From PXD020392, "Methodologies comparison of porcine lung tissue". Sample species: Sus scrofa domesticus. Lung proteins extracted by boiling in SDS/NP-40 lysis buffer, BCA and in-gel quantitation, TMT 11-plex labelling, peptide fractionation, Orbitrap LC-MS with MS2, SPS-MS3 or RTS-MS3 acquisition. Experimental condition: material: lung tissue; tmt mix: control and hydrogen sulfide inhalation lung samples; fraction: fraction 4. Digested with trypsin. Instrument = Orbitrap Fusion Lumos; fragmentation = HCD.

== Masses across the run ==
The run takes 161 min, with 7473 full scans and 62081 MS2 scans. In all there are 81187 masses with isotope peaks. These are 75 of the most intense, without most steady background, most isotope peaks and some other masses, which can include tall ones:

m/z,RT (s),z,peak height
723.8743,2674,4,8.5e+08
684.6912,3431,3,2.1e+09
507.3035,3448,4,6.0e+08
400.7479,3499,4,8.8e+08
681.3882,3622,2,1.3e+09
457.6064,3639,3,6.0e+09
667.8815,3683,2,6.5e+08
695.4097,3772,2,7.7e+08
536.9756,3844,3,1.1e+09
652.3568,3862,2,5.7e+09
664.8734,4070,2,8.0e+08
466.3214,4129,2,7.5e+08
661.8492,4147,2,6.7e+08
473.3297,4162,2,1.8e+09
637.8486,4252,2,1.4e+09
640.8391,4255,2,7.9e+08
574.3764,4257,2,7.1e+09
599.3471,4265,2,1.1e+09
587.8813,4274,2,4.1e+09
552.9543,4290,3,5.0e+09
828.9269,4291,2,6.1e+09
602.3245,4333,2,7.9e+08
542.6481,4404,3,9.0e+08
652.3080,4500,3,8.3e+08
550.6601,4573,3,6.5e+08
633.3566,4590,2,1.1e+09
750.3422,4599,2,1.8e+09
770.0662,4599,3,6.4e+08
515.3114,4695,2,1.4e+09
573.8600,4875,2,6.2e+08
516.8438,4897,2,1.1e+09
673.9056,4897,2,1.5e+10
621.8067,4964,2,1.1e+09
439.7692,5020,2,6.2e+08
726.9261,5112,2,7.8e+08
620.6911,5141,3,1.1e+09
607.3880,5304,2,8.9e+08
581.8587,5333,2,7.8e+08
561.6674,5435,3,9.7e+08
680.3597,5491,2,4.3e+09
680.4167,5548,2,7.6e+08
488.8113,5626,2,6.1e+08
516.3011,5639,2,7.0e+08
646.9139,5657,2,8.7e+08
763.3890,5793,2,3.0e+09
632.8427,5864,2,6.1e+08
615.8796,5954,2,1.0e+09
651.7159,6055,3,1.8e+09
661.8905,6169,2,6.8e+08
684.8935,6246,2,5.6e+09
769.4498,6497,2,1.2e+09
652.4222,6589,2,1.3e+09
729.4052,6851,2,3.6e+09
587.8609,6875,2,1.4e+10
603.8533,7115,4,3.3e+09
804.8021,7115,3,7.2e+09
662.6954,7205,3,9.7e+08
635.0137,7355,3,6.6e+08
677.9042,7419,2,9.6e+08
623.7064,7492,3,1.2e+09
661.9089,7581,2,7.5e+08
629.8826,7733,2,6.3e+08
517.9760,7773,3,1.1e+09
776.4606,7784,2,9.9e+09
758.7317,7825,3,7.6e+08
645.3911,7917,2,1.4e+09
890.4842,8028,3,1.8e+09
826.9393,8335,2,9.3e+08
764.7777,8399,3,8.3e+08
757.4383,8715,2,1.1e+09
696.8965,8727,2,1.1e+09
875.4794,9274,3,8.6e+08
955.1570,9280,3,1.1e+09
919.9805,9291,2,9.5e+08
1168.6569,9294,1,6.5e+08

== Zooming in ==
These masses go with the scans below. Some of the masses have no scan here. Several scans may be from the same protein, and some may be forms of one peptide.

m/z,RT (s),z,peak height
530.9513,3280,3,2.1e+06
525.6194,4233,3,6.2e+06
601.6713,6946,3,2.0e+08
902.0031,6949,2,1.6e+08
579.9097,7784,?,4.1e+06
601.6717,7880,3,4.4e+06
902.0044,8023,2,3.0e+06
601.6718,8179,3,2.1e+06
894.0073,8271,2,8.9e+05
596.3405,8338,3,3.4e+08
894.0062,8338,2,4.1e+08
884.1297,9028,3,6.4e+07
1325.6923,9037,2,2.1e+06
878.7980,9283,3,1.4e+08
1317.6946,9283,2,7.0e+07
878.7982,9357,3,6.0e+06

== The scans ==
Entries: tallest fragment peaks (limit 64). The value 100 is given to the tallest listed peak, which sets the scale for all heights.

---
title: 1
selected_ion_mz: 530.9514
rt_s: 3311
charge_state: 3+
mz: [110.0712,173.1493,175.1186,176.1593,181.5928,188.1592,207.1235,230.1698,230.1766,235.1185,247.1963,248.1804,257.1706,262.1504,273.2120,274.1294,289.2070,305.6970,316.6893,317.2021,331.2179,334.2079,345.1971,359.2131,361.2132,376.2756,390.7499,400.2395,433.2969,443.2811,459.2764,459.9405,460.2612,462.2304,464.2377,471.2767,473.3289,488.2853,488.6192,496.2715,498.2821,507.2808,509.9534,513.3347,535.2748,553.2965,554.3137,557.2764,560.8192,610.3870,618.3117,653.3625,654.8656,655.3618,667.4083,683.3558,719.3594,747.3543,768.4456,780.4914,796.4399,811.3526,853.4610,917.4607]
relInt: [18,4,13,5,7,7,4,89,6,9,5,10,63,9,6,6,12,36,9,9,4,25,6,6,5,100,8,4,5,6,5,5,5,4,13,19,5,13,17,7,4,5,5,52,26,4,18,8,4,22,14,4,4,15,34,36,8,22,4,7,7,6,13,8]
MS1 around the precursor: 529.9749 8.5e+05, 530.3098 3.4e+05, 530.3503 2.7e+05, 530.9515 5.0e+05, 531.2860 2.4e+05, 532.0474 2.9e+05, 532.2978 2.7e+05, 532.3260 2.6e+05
Shortlist:
* [+229.1629]-SM[+15.9949]AM[+15.9949]ELGPHK[+229.1629] (almost certain)
What each peak is: 110.0712: Imm-H, 207.1235: int PH-CO, 230.1698: intact tag, 235.1185: int PH, 257.1706: y2(2+), 289.2070: a1, 305.6970: y3(2+), 317.2021: b1, 334.2079: y4(2+), 376.2756: y1, 390.7499: y5(2+), 400.2395: b2-CH4SO, 464.2377: b2, 471.2767: b3-CH4SO, 507.2808: a3, 513.3347: y2, 535.2748: b3, 610.3870: y3, 618.3117: b4-CH4SO, 667.4083: y4, 747.3543: b5-CH4SO, 780.4914: y5, 811.3526: b5, 917.4607: b7-CH4SO

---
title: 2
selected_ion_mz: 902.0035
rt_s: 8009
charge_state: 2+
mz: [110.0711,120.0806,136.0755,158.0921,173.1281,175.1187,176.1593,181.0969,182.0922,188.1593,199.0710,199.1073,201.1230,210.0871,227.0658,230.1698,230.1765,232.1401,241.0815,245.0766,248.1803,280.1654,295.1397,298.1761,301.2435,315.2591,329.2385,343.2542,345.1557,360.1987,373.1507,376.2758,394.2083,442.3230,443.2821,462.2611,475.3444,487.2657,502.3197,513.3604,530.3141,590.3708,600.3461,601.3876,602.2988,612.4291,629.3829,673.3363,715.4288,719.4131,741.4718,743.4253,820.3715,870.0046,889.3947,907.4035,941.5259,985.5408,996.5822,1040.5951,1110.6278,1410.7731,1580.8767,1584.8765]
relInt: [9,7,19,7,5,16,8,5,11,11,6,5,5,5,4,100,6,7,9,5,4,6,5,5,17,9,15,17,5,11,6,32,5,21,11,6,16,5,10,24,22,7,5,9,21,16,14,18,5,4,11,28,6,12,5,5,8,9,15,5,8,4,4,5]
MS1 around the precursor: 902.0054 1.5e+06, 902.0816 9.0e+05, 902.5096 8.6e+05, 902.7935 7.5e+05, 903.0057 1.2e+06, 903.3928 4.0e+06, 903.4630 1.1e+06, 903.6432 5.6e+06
Shortlist:
* [+229.1629]-VNSVNPTVVLTAM[+15.9949]GR (almost certain)
What each peak is: 158.0921: y1-NH3, 175.1187: y1, 230.1698: intact tag, 232.1401: y2, 280.1654: int PTV-H2O, 298.1761: int PTV, 301.2435: a1, 329.2385: b1, 443.2821: b2, 487.2657: y5-CH4SO, 502.3197: a3, 530.3141: b3, 600.3461: y6-CH4SO, 601.3876: a4, 629.3829: b4, 715.4288: a5, 743.4253: b5, 870.0046: precursor-CH4SO(2+), 941.5259: b7, 996.5822: y10-CH4SO, 1040.5951: b8, 1110.6278: y11-CH4SO, 1410.7731: y14-CH4SO

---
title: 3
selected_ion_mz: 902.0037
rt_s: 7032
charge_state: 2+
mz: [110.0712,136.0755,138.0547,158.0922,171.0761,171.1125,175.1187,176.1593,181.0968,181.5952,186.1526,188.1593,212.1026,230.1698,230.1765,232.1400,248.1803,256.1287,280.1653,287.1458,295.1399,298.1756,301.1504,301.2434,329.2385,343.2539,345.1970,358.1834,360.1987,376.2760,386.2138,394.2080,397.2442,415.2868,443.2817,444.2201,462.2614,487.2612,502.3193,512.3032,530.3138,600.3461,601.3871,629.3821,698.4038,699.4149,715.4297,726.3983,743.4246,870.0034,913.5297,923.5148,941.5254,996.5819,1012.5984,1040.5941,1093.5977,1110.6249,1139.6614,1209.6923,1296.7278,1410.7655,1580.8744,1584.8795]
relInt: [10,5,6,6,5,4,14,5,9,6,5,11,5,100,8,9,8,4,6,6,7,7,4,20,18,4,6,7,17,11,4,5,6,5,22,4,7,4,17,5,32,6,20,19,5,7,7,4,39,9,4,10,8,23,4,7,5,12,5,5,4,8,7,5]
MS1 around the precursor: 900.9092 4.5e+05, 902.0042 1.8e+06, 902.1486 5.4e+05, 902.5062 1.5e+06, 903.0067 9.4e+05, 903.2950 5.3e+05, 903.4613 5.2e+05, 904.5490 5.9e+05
The same precursor as scan 2, but 16 min earlier. Recurring here: scan 2's b2, b3, b4, b5, b7, b8, y1 and y2.
Shortlist:
* [+229.1629]-VNSVNPTVVLTAM[+15.9949]GR (almost certain)
What each peak is: 158.0922: y1-NH3, 175.1187: y1, 230.1698: intact tag, 232.1400: y2, 280.1653: int PTV-H2O, 298.1756: int PTV, 301.1504: int NSV, 301.2434: a1, 329.2385: b1, 386.2138: y4-CH4SO, 397.2442: int PTVV, 415.2868: a2, 443.2817: b2, 487.2612: y5-CH4SO, 502.3193: a3, 512.3032: b3-H2O, 530.3138: b3, 600.3461: y6-CH4SO, 601.3871: a4, 629.3821: b4, 699.4149: y7-CH4SO, 715.4297: a5, 726.3983: b5-NH3, 743.4246: b5, 870.0034: precursor-CH4SO(2+), 913.5297: a7, 923.5148: b7-H2O, 941.5254: b7, 996.5819: y10-CH4SO, 1012.5984: a8, 1040.5941: b8, 1110.6249: y11-CH4SO, 1139.6614: b9, 1209.6923: y12-CH4SO, 1296.7278: y13-CH4SO, 1410.7655: y14-CH4SO

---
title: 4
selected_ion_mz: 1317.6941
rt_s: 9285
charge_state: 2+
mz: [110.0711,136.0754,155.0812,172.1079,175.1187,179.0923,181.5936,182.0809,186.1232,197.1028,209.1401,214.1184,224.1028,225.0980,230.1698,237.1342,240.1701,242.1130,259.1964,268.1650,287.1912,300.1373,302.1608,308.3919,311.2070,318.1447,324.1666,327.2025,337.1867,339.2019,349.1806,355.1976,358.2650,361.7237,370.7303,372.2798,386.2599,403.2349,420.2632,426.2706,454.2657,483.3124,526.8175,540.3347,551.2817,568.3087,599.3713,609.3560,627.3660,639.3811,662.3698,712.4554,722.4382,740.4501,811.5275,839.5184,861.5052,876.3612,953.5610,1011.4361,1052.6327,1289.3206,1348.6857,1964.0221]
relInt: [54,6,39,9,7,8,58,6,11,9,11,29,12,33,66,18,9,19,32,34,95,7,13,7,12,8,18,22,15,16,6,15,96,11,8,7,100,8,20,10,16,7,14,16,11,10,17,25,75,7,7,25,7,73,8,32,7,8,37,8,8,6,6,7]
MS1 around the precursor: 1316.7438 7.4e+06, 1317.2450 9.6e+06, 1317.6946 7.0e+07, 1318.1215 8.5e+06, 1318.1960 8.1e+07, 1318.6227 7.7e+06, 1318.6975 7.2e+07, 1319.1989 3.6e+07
Shortlist:
* [+229.1629]-GVPGSIVNVSSMVSHVTYPGLAAY (highly likely)
What each peak is: 110.0711: Imm-H, 136.0754: Imm-Y, 155.0812: int PG, 182.0809: y1, 186.1232: int VN-CO, 197.1028: int SH-CO, 209.1401: int HV-CO, 214.1184: int VN, 224.1028: int PGS-H2O, 225.0980: int SH, 230.1698: intact tag, 237.1342: int HV, 242.1130: int PGS, 259.1964: a1, 268.1650: int PGL, 287.1912: b1, 318.1447: int YPG, 324.1666: int VSH, 327.2025: int IVN, 339.2019: int PGLA, 355.1976: int PGSI, 358.2650: a2, 386.2599: b2, 426.2706: int IVNV, 454.2657: int PGSIV, 483.3124: b3, 540.3347: b4, 568.3087: int PGSIVN, 599.3713: a5, 609.3560: b5-H2O, 627.3660: b5, 712.4554: a6, 722.4382: b6-H2O, 740.4501: b6, 811.5275: a7, 839.5184: b7, 953.5610: b8, 1052.6327: b9

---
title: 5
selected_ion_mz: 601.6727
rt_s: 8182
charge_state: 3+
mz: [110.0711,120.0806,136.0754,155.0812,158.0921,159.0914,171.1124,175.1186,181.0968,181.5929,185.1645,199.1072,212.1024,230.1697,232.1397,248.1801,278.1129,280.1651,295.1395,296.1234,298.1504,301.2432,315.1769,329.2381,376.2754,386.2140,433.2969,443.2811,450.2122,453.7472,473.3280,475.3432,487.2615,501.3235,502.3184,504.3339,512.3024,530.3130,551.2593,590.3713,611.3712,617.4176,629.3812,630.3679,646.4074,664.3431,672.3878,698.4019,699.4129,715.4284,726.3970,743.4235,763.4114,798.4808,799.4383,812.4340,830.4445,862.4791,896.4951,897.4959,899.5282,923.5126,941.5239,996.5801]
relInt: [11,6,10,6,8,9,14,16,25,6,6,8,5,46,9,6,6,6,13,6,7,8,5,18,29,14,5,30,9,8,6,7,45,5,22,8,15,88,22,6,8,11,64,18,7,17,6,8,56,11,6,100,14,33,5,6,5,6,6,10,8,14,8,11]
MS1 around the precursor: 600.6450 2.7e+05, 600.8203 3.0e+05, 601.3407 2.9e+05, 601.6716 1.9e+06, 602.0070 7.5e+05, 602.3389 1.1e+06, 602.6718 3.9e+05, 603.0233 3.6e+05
The same neutral mass as scan 3, in a different charge state, but 19 min later. The peaks in common include that scan's b1, b2, b3, b4, b5, b7, y1 and y2.
Shortlist:
* [+229.1629]-VNSVNPTVVLTAM[+15.9949]GR (almost certain)
What each peak is: 158.0921: y1-NH3, 171.1124: int PT-CO, 175.1186: y1, 181.0968: int PT-H2O, 199.1072: int PT, 212.1024: int NP, 230.1697: intact tag, 232.1397: y2, 301.2432: a1, 315.1769: y3-CH4SO, 329.2381: b1, 386.2140: y4-CH4SO, 443.2811: b2, 450.2122: y4, 487.2615: y5-CH4SO, 502.3184: a3, 512.3024: b3-H2O, 530.3130: b3, 551.2593: y5, 611.3712: b4-H2O, 629.3812: b4, 664.3431: y6, 699.4129: y7-CH4SO, 715.4284: a5, 726.3970: b5-NH3, 743.4235: b5, 763.4114: y7, 798.4808: y8-CH4SO, 862.4791: y8, 899.5282: y9-CH4SO, 923.5126: b7-H2O, 941.5239: b7, 996.5801: y10-CH4SO

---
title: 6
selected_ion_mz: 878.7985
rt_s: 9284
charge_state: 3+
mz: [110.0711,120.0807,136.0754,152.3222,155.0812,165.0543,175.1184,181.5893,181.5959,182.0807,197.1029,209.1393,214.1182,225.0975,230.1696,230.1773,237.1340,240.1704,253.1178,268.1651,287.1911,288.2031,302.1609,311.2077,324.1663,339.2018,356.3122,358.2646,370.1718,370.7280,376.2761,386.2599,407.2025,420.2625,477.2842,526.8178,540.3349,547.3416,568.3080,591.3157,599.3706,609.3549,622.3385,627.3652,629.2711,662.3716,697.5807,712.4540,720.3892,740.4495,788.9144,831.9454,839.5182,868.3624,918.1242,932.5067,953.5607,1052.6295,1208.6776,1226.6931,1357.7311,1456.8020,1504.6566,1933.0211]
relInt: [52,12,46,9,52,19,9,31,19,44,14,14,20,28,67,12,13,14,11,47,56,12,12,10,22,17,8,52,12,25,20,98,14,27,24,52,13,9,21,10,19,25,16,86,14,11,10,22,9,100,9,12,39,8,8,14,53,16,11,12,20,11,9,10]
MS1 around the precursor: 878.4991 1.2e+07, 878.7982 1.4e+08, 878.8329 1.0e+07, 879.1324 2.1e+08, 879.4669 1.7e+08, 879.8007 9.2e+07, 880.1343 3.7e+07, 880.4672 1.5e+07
The same neutral mass as scan 4, at another charge and at about the same time. Shared peaks include scan 4's b2, b4, b5, b6, b7, b8, b9 and y1.
Shortlist:
* [+229.1629]-GVPGSIVNVSSMVSHVTYPGLAAY (almost certain)
What each peak is: 110.0711: Imm-H, 136.0754: Imm-Y, 155.0812: int PG, 182.0807: y1, 197.1029: int SH-CO, 209.1393: int HV-CO, 214.1182: int VN, 225.0975: int SH, 230.1696: intact tag, 237.1340: int HV, 253.1178: y2, 268.1651: int PGL, 287.1911: b1, 324.1663: int VSH, 339.2018: int PGLA, 358.2646: a2, 386.2599: b2, 540.3349: b4, 568.3080: int PGSIVN, 591.3157: y6, 599.3706: a5, 609.3549: b5-H2O, 627.3652: b5, 712.4540: a6, 740.4495: b6, 831.9454: b15-H2O(2+), 839.5182: b7, 953.5607: b8, 1052.6295: b9, 1208.6776: b11-H2O, 1226.6931: b11, 1357.7311: b12, 1456.8020: b13

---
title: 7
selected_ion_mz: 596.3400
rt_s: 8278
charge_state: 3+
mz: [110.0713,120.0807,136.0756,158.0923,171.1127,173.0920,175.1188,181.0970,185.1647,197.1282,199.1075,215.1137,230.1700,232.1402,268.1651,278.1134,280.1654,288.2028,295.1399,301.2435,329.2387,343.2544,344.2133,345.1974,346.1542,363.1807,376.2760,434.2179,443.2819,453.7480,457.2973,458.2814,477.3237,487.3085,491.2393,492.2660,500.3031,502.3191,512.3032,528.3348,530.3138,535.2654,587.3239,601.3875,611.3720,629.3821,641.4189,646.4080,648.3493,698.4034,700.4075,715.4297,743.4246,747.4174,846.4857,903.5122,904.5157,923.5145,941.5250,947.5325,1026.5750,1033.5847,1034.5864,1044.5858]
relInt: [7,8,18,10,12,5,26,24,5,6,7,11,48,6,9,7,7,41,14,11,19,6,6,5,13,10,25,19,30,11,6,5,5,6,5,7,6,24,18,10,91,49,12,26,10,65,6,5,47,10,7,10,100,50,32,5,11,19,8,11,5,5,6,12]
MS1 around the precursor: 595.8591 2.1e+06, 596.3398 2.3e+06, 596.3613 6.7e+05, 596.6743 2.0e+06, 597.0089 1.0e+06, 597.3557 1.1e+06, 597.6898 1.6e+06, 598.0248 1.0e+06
Compared with scan 2, this peptide measures about 15.99 Da lighter. Shared peaks include that scan's b1, b2, b3, b4, b5, b7, y1 and y2.
Shortlist:
* [+229.1629]-VNSVNPTVVLTAMGR (almost certain)
What each peak is: 158.0923: y1-NH3, 171.1127: int PT-CO, 173.0920: int TA, 175.1188: y1, 181.0970: int PT-H2O, 199.1075: int PT, 215.1137: y2-NH3, 230.1700: intact tag, 232.1402: y2, 301.2435: a1, 329.2387: b1, 346.1542: y3-NH3, 363.1807: y3, 434.2179: y4, 443.2819: b2, 502.3191: a3, 512.3032: b3-H2O, 530.3138: b3, 535.2654: y5, 601.3875: a4, 611.3720: b4-H2O, 629.3821: b4, 648.3493: y6, 715.4297: a5, 743.4246: b5, 747.4174: y7, 846.4857: y8, 923.5145: b7-H2O, 941.5250: b7, 947.5325: y9, 1026.5750: y10-H2O, 1044.5858: y10

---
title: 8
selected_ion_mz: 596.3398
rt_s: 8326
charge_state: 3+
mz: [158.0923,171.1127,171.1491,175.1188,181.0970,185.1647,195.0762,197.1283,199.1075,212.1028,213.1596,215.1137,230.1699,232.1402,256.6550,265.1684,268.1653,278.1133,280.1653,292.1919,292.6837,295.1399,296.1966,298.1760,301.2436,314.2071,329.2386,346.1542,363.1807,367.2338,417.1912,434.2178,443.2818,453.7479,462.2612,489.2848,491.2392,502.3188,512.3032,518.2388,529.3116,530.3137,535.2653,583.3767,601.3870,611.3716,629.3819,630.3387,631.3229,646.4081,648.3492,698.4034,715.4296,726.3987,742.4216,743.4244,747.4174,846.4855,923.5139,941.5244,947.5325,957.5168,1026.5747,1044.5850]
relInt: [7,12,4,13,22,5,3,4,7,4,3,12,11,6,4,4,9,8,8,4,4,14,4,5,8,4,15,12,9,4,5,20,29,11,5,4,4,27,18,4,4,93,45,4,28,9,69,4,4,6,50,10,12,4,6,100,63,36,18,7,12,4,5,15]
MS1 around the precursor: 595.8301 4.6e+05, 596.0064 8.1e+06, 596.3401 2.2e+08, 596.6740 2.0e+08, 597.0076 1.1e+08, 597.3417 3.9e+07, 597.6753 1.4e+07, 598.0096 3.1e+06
Same precursor as scan 7. Shared peaks include that scan's y3, y4, y5, y6, y7, y8, y9 and y10.
Shortlist:
* [+229.1629]-VNSVNPTVVLTAMGR (almost certain)
What each peak is: 158.0923: y1-NH3, 171.1127: int PT-CO, 175.1188: y1, 181.0970: int PT-H2O, 185.1647: int VL-CO, 199.1075: int PT, 212.1028: int NP, 213.1596: int VL, 215.1137: y2-NH3, 230.1699: intact tag, 232.1402: y2, 280.1653: int PTV-H2O, 296.1966: int VLT-H2O, 298.1760: int PTV, 301.2436: a1, 314.2071: int VLT, 329.2386: b1, 346.1542: y3-NH3, 363.1807: y3, 417.1912: y4-NH3, 434.2178: y4, 443.2818: b2, 502.3188: a3, 512.3032: b3-H2O, 518.2388: y5-NH3, 530.3137: b3, 535.2653: y5, 601.3870: a4, 611.3716: b4-H2O, 629.3819: b4, 630.3387: y6-H2O, 631.3229: y6-NH3, 648.3492: y6, 715.4296: a5, 726.3987: b5-NH3, 743.4244: b5, 747.4174: y7, 846.4855: y8, 923.5139: b7-H2O, 941.5244: b7, 947.5325: y9, 1026.5747: y10-H2O, 1044.5850: y10

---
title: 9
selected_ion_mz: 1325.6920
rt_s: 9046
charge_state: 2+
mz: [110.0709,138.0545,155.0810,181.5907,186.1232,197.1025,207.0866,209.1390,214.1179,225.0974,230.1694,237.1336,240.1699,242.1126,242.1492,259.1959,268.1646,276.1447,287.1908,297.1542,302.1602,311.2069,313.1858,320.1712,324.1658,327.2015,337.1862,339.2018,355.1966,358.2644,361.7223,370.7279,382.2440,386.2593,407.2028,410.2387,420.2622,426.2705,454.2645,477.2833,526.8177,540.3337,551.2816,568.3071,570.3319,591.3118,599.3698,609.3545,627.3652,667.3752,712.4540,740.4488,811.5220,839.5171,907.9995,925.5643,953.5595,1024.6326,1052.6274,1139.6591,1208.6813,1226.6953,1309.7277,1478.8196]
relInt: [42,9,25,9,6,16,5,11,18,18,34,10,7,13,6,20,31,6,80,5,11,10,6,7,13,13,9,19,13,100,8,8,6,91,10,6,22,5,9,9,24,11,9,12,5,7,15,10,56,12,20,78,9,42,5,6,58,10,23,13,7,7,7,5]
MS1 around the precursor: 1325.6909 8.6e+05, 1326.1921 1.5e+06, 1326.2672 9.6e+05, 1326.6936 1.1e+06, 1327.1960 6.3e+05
Against scan 6, this peptide measures about 16.00 Da heavier. Shared peaks include that scan's b4, b5, b6, b7, b8, b9, b11 and y6.
Shortlist:
* [+229.1629]-GVPGSIVNVSSM[+15.9949]VSHVTYPGLAAY (more likely than not)
* [+229.1629]-GVPGSIVNVSSMVSHVTYP[+15.9949]GLAAY (less likely)
These differ only in where the modification sits.
What each peak is under the best match: 110.0709: Imm-H, 155.0810: int PG, 186.1232: int VN-CO, 197.1025: int SH-CO, 207.0866: int SH-H2O, 209.1390: int HV-CO, 214.1179: int VN, 225.0974: int SH, 230.1694: intact tag, 237.1336: int HV, 242.1126: int PGS, 242.1492: int GLA, 259.1959: a1, 268.1646: int PGL, 287.1908: b1, 313.1858: int VNV, 324.1658: int VSH, 327.2015: int IVN, 339.2018: int PGLA, 355.1966: int PGSI, 358.2644: a2, 386.2593: b2, 410.2387: int PGLAA, 426.2705: int IVNV, 454.2645: int PGSIV, 540.3337: b4, 568.3071: int PGSIVN, 591.3118: y6, 599.3698: a5, 609.3545: b5-H2O, 627.3652: b5, 712.4540: a6, 740.4488: b6, 811.5220: a7, 839.5171: b7, 925.5643: a8, 953.5595: b8, 1024.6326: a9, 1052.6274: b9, 1139.6591: b10, 1208.6813: b11-H2O, 1226.6953: b11, 1309.7277: b12-CH4SO

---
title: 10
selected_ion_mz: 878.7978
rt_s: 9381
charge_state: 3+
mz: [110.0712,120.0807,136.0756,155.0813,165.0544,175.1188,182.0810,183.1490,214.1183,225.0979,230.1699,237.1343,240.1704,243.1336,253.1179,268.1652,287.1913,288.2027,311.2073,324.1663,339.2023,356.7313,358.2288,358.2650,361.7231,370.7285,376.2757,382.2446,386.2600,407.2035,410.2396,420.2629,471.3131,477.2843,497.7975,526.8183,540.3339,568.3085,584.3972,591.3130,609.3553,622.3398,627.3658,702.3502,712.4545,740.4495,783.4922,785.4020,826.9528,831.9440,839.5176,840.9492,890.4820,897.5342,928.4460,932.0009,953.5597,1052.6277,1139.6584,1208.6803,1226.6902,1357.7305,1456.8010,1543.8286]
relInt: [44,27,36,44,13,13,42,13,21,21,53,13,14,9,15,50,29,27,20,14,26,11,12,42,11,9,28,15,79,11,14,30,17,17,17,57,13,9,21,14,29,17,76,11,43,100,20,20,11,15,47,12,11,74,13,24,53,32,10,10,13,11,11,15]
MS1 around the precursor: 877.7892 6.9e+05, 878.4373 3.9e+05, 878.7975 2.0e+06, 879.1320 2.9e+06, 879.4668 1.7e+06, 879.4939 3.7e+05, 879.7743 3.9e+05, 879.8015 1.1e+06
The same neutral mass as scan 4, at another charge, but 2 min later. The peaks in common include scan 4's b2, b4, b5, b6, b7, b8, b9 and y1.
Shortlist:
* [+229.1629]-GVPGSIVNVSSMVSHVTYPGLAAY (almost certain)
What each peak is: 110.0712: Imm-H, 136.0756: Imm-Y, 155.0813: int PG, 182.0810: y1, 214.1183: int VN, 225.0979: int SH, 230.1699: intact tag, 237.1343: int HV, 253.1179: y2, 268.1652: int PGL, 287.1913: b1, 324.1663: int VSH, 339.2023: int PGLA, 358.2650: a2, 386.2600: b2, 410.2396: int PGLAA, 540.3339: b4, 568.3085: int PGSIVN, 591.3130: y6, 609.3553: b5-H2O, 627.3658: b5, 712.4545: a6, 740.4495: b6, 831.9440: b15-H2O(2+), 839.5176: b7, 840.9492: b15(2+), 890.4820: b16(2+), 932.0009: b17-H2O(2+), 953.5597: b8, 1052.6277: b9, 1139.6584: b10, 1208.6803: b11-H2O, 1226.6902: b11, 1357.7305: b12, 1456.8010: b13, 1543.8286: b14

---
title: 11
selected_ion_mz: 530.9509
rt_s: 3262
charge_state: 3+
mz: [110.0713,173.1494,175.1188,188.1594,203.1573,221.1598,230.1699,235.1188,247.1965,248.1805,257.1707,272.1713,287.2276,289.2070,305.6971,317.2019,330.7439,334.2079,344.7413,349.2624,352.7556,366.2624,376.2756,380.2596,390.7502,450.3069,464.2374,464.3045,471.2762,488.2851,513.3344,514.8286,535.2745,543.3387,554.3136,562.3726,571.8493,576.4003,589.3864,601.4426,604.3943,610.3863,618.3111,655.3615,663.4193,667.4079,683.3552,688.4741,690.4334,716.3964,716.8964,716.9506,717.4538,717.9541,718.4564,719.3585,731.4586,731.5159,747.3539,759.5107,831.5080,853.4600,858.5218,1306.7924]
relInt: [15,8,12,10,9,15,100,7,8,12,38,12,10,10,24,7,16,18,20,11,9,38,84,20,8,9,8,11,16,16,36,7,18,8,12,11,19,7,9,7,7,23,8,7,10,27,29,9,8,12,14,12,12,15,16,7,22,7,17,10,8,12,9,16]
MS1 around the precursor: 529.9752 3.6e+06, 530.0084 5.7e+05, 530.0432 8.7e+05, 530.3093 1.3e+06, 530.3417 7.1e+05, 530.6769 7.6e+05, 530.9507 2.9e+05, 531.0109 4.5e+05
Same precursor as scan 1. Shared peaks include scan 1's y1, y2, y2(2+), y3, y3(2+), y4, y4(2+) and y5(2+).
Shortlist:
* [+229.1629]-SM[+15.9949]AM[+15.9949]ELGPHK[+229.1629] (almost certain)
What each peak is: 110.0713: Imm-H, 230.1699: intact tag, 257.1707: y2(2+), 289.2070: a1, 305.6971: y3(2+), 317.2019: b1, 334.2079: y4(2+), 376.2756: y1, 390.7502: y5(2+), 464.2374: b2, 471.2762: b3-CH4SO, 513.3344: y2, 535.2745: b3, 610.3863: y3, 618.3111: b4-CH4SO, 667.4079: y4, 747.3539: b5-CH4SO

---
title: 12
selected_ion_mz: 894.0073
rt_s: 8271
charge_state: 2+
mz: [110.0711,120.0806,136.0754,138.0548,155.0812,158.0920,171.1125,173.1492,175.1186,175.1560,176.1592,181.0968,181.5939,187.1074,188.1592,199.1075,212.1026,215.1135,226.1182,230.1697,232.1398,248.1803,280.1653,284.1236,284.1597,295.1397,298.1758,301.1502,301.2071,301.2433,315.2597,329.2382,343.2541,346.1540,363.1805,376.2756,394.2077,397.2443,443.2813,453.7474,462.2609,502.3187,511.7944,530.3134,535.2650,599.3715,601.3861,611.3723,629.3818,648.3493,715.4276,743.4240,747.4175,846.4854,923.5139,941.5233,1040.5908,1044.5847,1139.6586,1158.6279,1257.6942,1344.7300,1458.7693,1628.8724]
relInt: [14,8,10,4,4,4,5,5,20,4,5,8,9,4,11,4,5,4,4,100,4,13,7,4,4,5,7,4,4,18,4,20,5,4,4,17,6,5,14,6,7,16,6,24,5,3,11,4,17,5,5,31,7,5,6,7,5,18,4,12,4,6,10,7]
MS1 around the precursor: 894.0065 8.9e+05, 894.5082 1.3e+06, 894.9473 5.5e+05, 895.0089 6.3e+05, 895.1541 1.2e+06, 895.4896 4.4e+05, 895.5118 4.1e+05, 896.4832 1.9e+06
The same neutral mass as scan 7, in a different charge state and at about the same time. Recurring here: scan 7's y1, y2, y3, y5, y6, y7, y8 and y10.
Shortlist:
* [+229.1629]-VNSVNPTVVLTAMGR (almost certain)
What each peak is: 158.0920: y1-NH3, 171.1125: int PT-CO, 175.1186: y1, 181.0968: int PT-H2O, 187.1074: int SV, 199.1075: int PT, 212.1026: int NP, 215.1135: y2-NH3, 230.1697: intact tag, 232.1398: y2, 280.1653: int PTV-H2O, 298.1758: int PTV, 301.1502: int NSV, 301.2433: a1, 329.2382: b1, 346.1540: y3-NH3, 363.1805: y3, 397.2443: int PTVV, 443.2813: b2, 502.3187: a3, 530.3134: b3, 535.2650: y5, 601.3861: a4, 611.3723: b4-H2O, 629.3818: b4, 648.3493: y6, 715.4276: a5, 743.4240: b5, 747.4175: y7, 846.4854: y8, 923.5139: b7-H2O, 941.5233: b7, 1040.5908: b8, 1044.5847: y10, 1139.6586: b9, 1158.6279: y11, 1257.6942: y12, 1344.7300: y13, 1458.7693: y14

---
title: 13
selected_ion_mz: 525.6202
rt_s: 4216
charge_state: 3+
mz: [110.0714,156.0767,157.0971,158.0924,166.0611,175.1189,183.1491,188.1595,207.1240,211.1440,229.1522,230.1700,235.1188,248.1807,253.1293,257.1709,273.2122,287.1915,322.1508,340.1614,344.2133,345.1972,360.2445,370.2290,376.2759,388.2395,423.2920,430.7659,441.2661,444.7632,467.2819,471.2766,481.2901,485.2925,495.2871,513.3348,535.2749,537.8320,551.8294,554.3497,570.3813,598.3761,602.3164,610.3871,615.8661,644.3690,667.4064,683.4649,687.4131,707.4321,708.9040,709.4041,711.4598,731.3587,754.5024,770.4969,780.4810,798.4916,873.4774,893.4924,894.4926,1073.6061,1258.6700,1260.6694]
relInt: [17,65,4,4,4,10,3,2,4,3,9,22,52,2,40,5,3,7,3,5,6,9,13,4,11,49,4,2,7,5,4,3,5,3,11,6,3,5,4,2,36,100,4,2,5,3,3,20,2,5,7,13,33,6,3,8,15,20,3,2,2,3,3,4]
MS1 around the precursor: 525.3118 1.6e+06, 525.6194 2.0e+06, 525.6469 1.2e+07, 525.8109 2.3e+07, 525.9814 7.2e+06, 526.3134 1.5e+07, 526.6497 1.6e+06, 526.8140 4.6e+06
Compared with scan 11, this peptide measures about 15.99 Da lighter. Shared peaks include that scan's b3, y1, y2, y2(2+), y3 and y4.
Shortlist:
* [+229.1629]-SM[+15.9949]AMELGPHK[+229.1629] (more likely than not)
* [+229.1629]-SAM[+15.9949]MELGPHK[+229.1629] (less likely)
Two adjacent residues could be the other way round.
What each peak is under the best match: 110.0714: Imm-H, 230.1700: intact tag, 257.1709: y2(2+), 376.2759: y1, 471.2766: b3-CH4SO, 513.3348: y2, 535.2749: b3, 602.3164: b4-CH4SO, 610.3871: y3, 667.4064: y4, 731.3587: b5-CH4SO

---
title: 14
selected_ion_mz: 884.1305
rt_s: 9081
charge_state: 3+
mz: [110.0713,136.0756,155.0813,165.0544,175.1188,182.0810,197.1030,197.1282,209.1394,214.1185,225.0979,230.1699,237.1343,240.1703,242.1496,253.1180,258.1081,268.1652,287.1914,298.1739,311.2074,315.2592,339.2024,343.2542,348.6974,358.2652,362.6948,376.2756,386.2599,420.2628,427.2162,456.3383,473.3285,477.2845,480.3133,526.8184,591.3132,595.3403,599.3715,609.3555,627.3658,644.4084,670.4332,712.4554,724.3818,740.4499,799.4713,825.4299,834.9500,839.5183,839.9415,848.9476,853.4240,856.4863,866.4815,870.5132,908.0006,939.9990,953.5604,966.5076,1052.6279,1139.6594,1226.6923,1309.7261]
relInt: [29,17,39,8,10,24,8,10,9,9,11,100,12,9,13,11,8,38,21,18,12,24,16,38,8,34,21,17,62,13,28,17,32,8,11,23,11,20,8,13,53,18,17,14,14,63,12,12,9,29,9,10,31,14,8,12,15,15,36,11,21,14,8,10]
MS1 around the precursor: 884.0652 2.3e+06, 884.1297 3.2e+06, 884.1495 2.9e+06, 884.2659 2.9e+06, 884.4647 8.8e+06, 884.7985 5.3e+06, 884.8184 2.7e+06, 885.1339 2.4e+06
Compared with scan 6, this peptide measures about 16.00 Da heavier. Shared peaks include scan 6's b6, b7, b8, b9, b11, y1, y2 and y6.
Shortlist:
* [+229.1629]-GVPGSIVNVSSM[+15.9949]VSHVTYPGLAAY (highly likely)
What each peak is: 110.0713: Imm-H, 136.0756: Imm-Y, 182.0810: y1, 230.1699: intact tag, 242.1496: int GLA, 253.1180: y2, 268.1652: int PGL, 287.1914: b1, 339.2024: int PGLA, 358.2652: a2, 386.2599: b2, 591.3132: y6, 599.3715: a5, 609.3555: b5-H2O, 627.3658: b5, 712.4554: a6, 740.4499: b6, 839.5183: b7, 839.9415: b15-H2O(2+), 848.9476: b15(2+), 939.9990: b17-H2O(2+), 953.5604: b8, 1052.6279: b9, 1139.6594: b10, 1226.6923: b11, 1309.7261: b12-CH4SO

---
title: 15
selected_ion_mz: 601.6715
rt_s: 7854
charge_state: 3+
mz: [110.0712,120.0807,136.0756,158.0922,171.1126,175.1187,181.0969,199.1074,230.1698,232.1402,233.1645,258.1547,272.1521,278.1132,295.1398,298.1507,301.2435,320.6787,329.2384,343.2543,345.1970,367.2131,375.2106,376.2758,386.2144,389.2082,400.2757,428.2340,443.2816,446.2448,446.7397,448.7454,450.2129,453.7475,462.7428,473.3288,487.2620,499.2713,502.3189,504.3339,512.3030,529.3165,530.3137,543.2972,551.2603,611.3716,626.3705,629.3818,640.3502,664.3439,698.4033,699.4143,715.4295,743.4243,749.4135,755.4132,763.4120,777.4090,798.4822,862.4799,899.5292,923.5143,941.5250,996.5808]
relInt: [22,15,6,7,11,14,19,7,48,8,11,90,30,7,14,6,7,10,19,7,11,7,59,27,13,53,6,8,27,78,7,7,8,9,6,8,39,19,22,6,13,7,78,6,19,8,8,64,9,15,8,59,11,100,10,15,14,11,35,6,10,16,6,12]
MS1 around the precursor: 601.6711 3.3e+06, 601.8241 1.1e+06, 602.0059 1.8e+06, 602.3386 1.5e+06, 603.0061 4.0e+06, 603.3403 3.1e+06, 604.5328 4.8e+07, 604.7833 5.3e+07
The same neutral mass as scan 3, in a different charge state, but 14 min later. Recurring here: that scan's b1, b2, b3, b4, b5, b7, y1 and y2.
Shortlist:
* [+229.1629]-VNSVNPTVVLTAM[+15.9949]GR (almost certain)
What each peak is: 158.0922: y1-NH3, 175.1187: y1, 230.1698: intact tag, 232.1402: y2, 301.2435: a1, 329.2384: b1, 386.2144: y4-CH4SO, 443.2816: b2, 450.2129: y4, 487.2620: y5-CH4SO, 502.3189: a3, 512.3030: b3-H2O, 530.3137: b3, 551.2603: y5, 611.3716: b4-H2O, 629.3818: b4, 664.3439: y6, 699.4143: y7-CH4SO, 715.4295: a5, 743.4243: b5, 763.4120: y7, 798.4822: y8-CH4SO, 862.4799: y8, 899.5292: y9-CH4SO, 923.5143: b7-H2O, 941.5250: b7, 996.5808: y10-CH4SO

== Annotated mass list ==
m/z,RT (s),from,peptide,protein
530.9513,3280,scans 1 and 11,[+229.1629]-SM[+15.9949]AM[+15.9949]ELGPHK[+229.1629],CBR2
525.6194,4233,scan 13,[+229.1629]-SM[+15.9949]AMELGPHK[+229.1629] (uncertain),"CBR2, if the peptide is right"
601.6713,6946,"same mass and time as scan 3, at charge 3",[+229.1629]-VNSVNPTVVLTAM[+15.9949]GR,CBR2
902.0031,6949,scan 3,[+229.1629]-VNSVNPTVVLTAM[+15.9949]GR,CBR2
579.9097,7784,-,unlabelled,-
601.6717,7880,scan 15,[+229.1629]-VNSVNPTVVLTAM[+15.9949]GR,CBR2
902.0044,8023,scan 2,[+229.1629]-VNSVNPTVVLTAM[+15.9949]GR,CBR2
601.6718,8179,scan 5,[+229.1629]-VNSVNPTVVLTAM[+15.9949]GR,CBR2
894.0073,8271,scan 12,[+229.1629]-VNSVNPTVVLTAMGR,CBR2
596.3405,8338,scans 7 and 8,[+229.1629]-VNSVNPTVVLTAMGR,CBR2
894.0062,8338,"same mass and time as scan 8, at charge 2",[+229.1629]-VNSVNPTVVLTAMGR,CBR2
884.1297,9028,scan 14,[+229.1629]-GVPGSIVNVSSM[+15.9949]VSHVTYPGLAAY,CBR2
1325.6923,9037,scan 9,[+229.1629]-GVPGSIVNVSSM[+15.9949]VSHVTYPGLAAY (site uncertain),CBR2
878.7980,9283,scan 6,[+229.1629]-GVPGSIVNVSSMVSHVTYPGLAAY,CBR2
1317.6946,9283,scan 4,[+229.1629]-GVPGSIVNVSSMVSHVTYPGLAAY,CBR2
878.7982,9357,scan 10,[+229.1629]-GVPGSIVNVSSMVSHVTYPGLAAY,CBR2

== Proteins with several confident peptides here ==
- Scans 1, 2, 3, 4, 5, 6, 7, 8, 9, 10, 11, 12, 14 and 15: 3 peptides of Carbonyl reductase [NADPH] 2 (CBR2, Q29529). These scans cover residues 126-149, 162-171 and 174-188 of its 244 residues. Scan 13 may belong here too.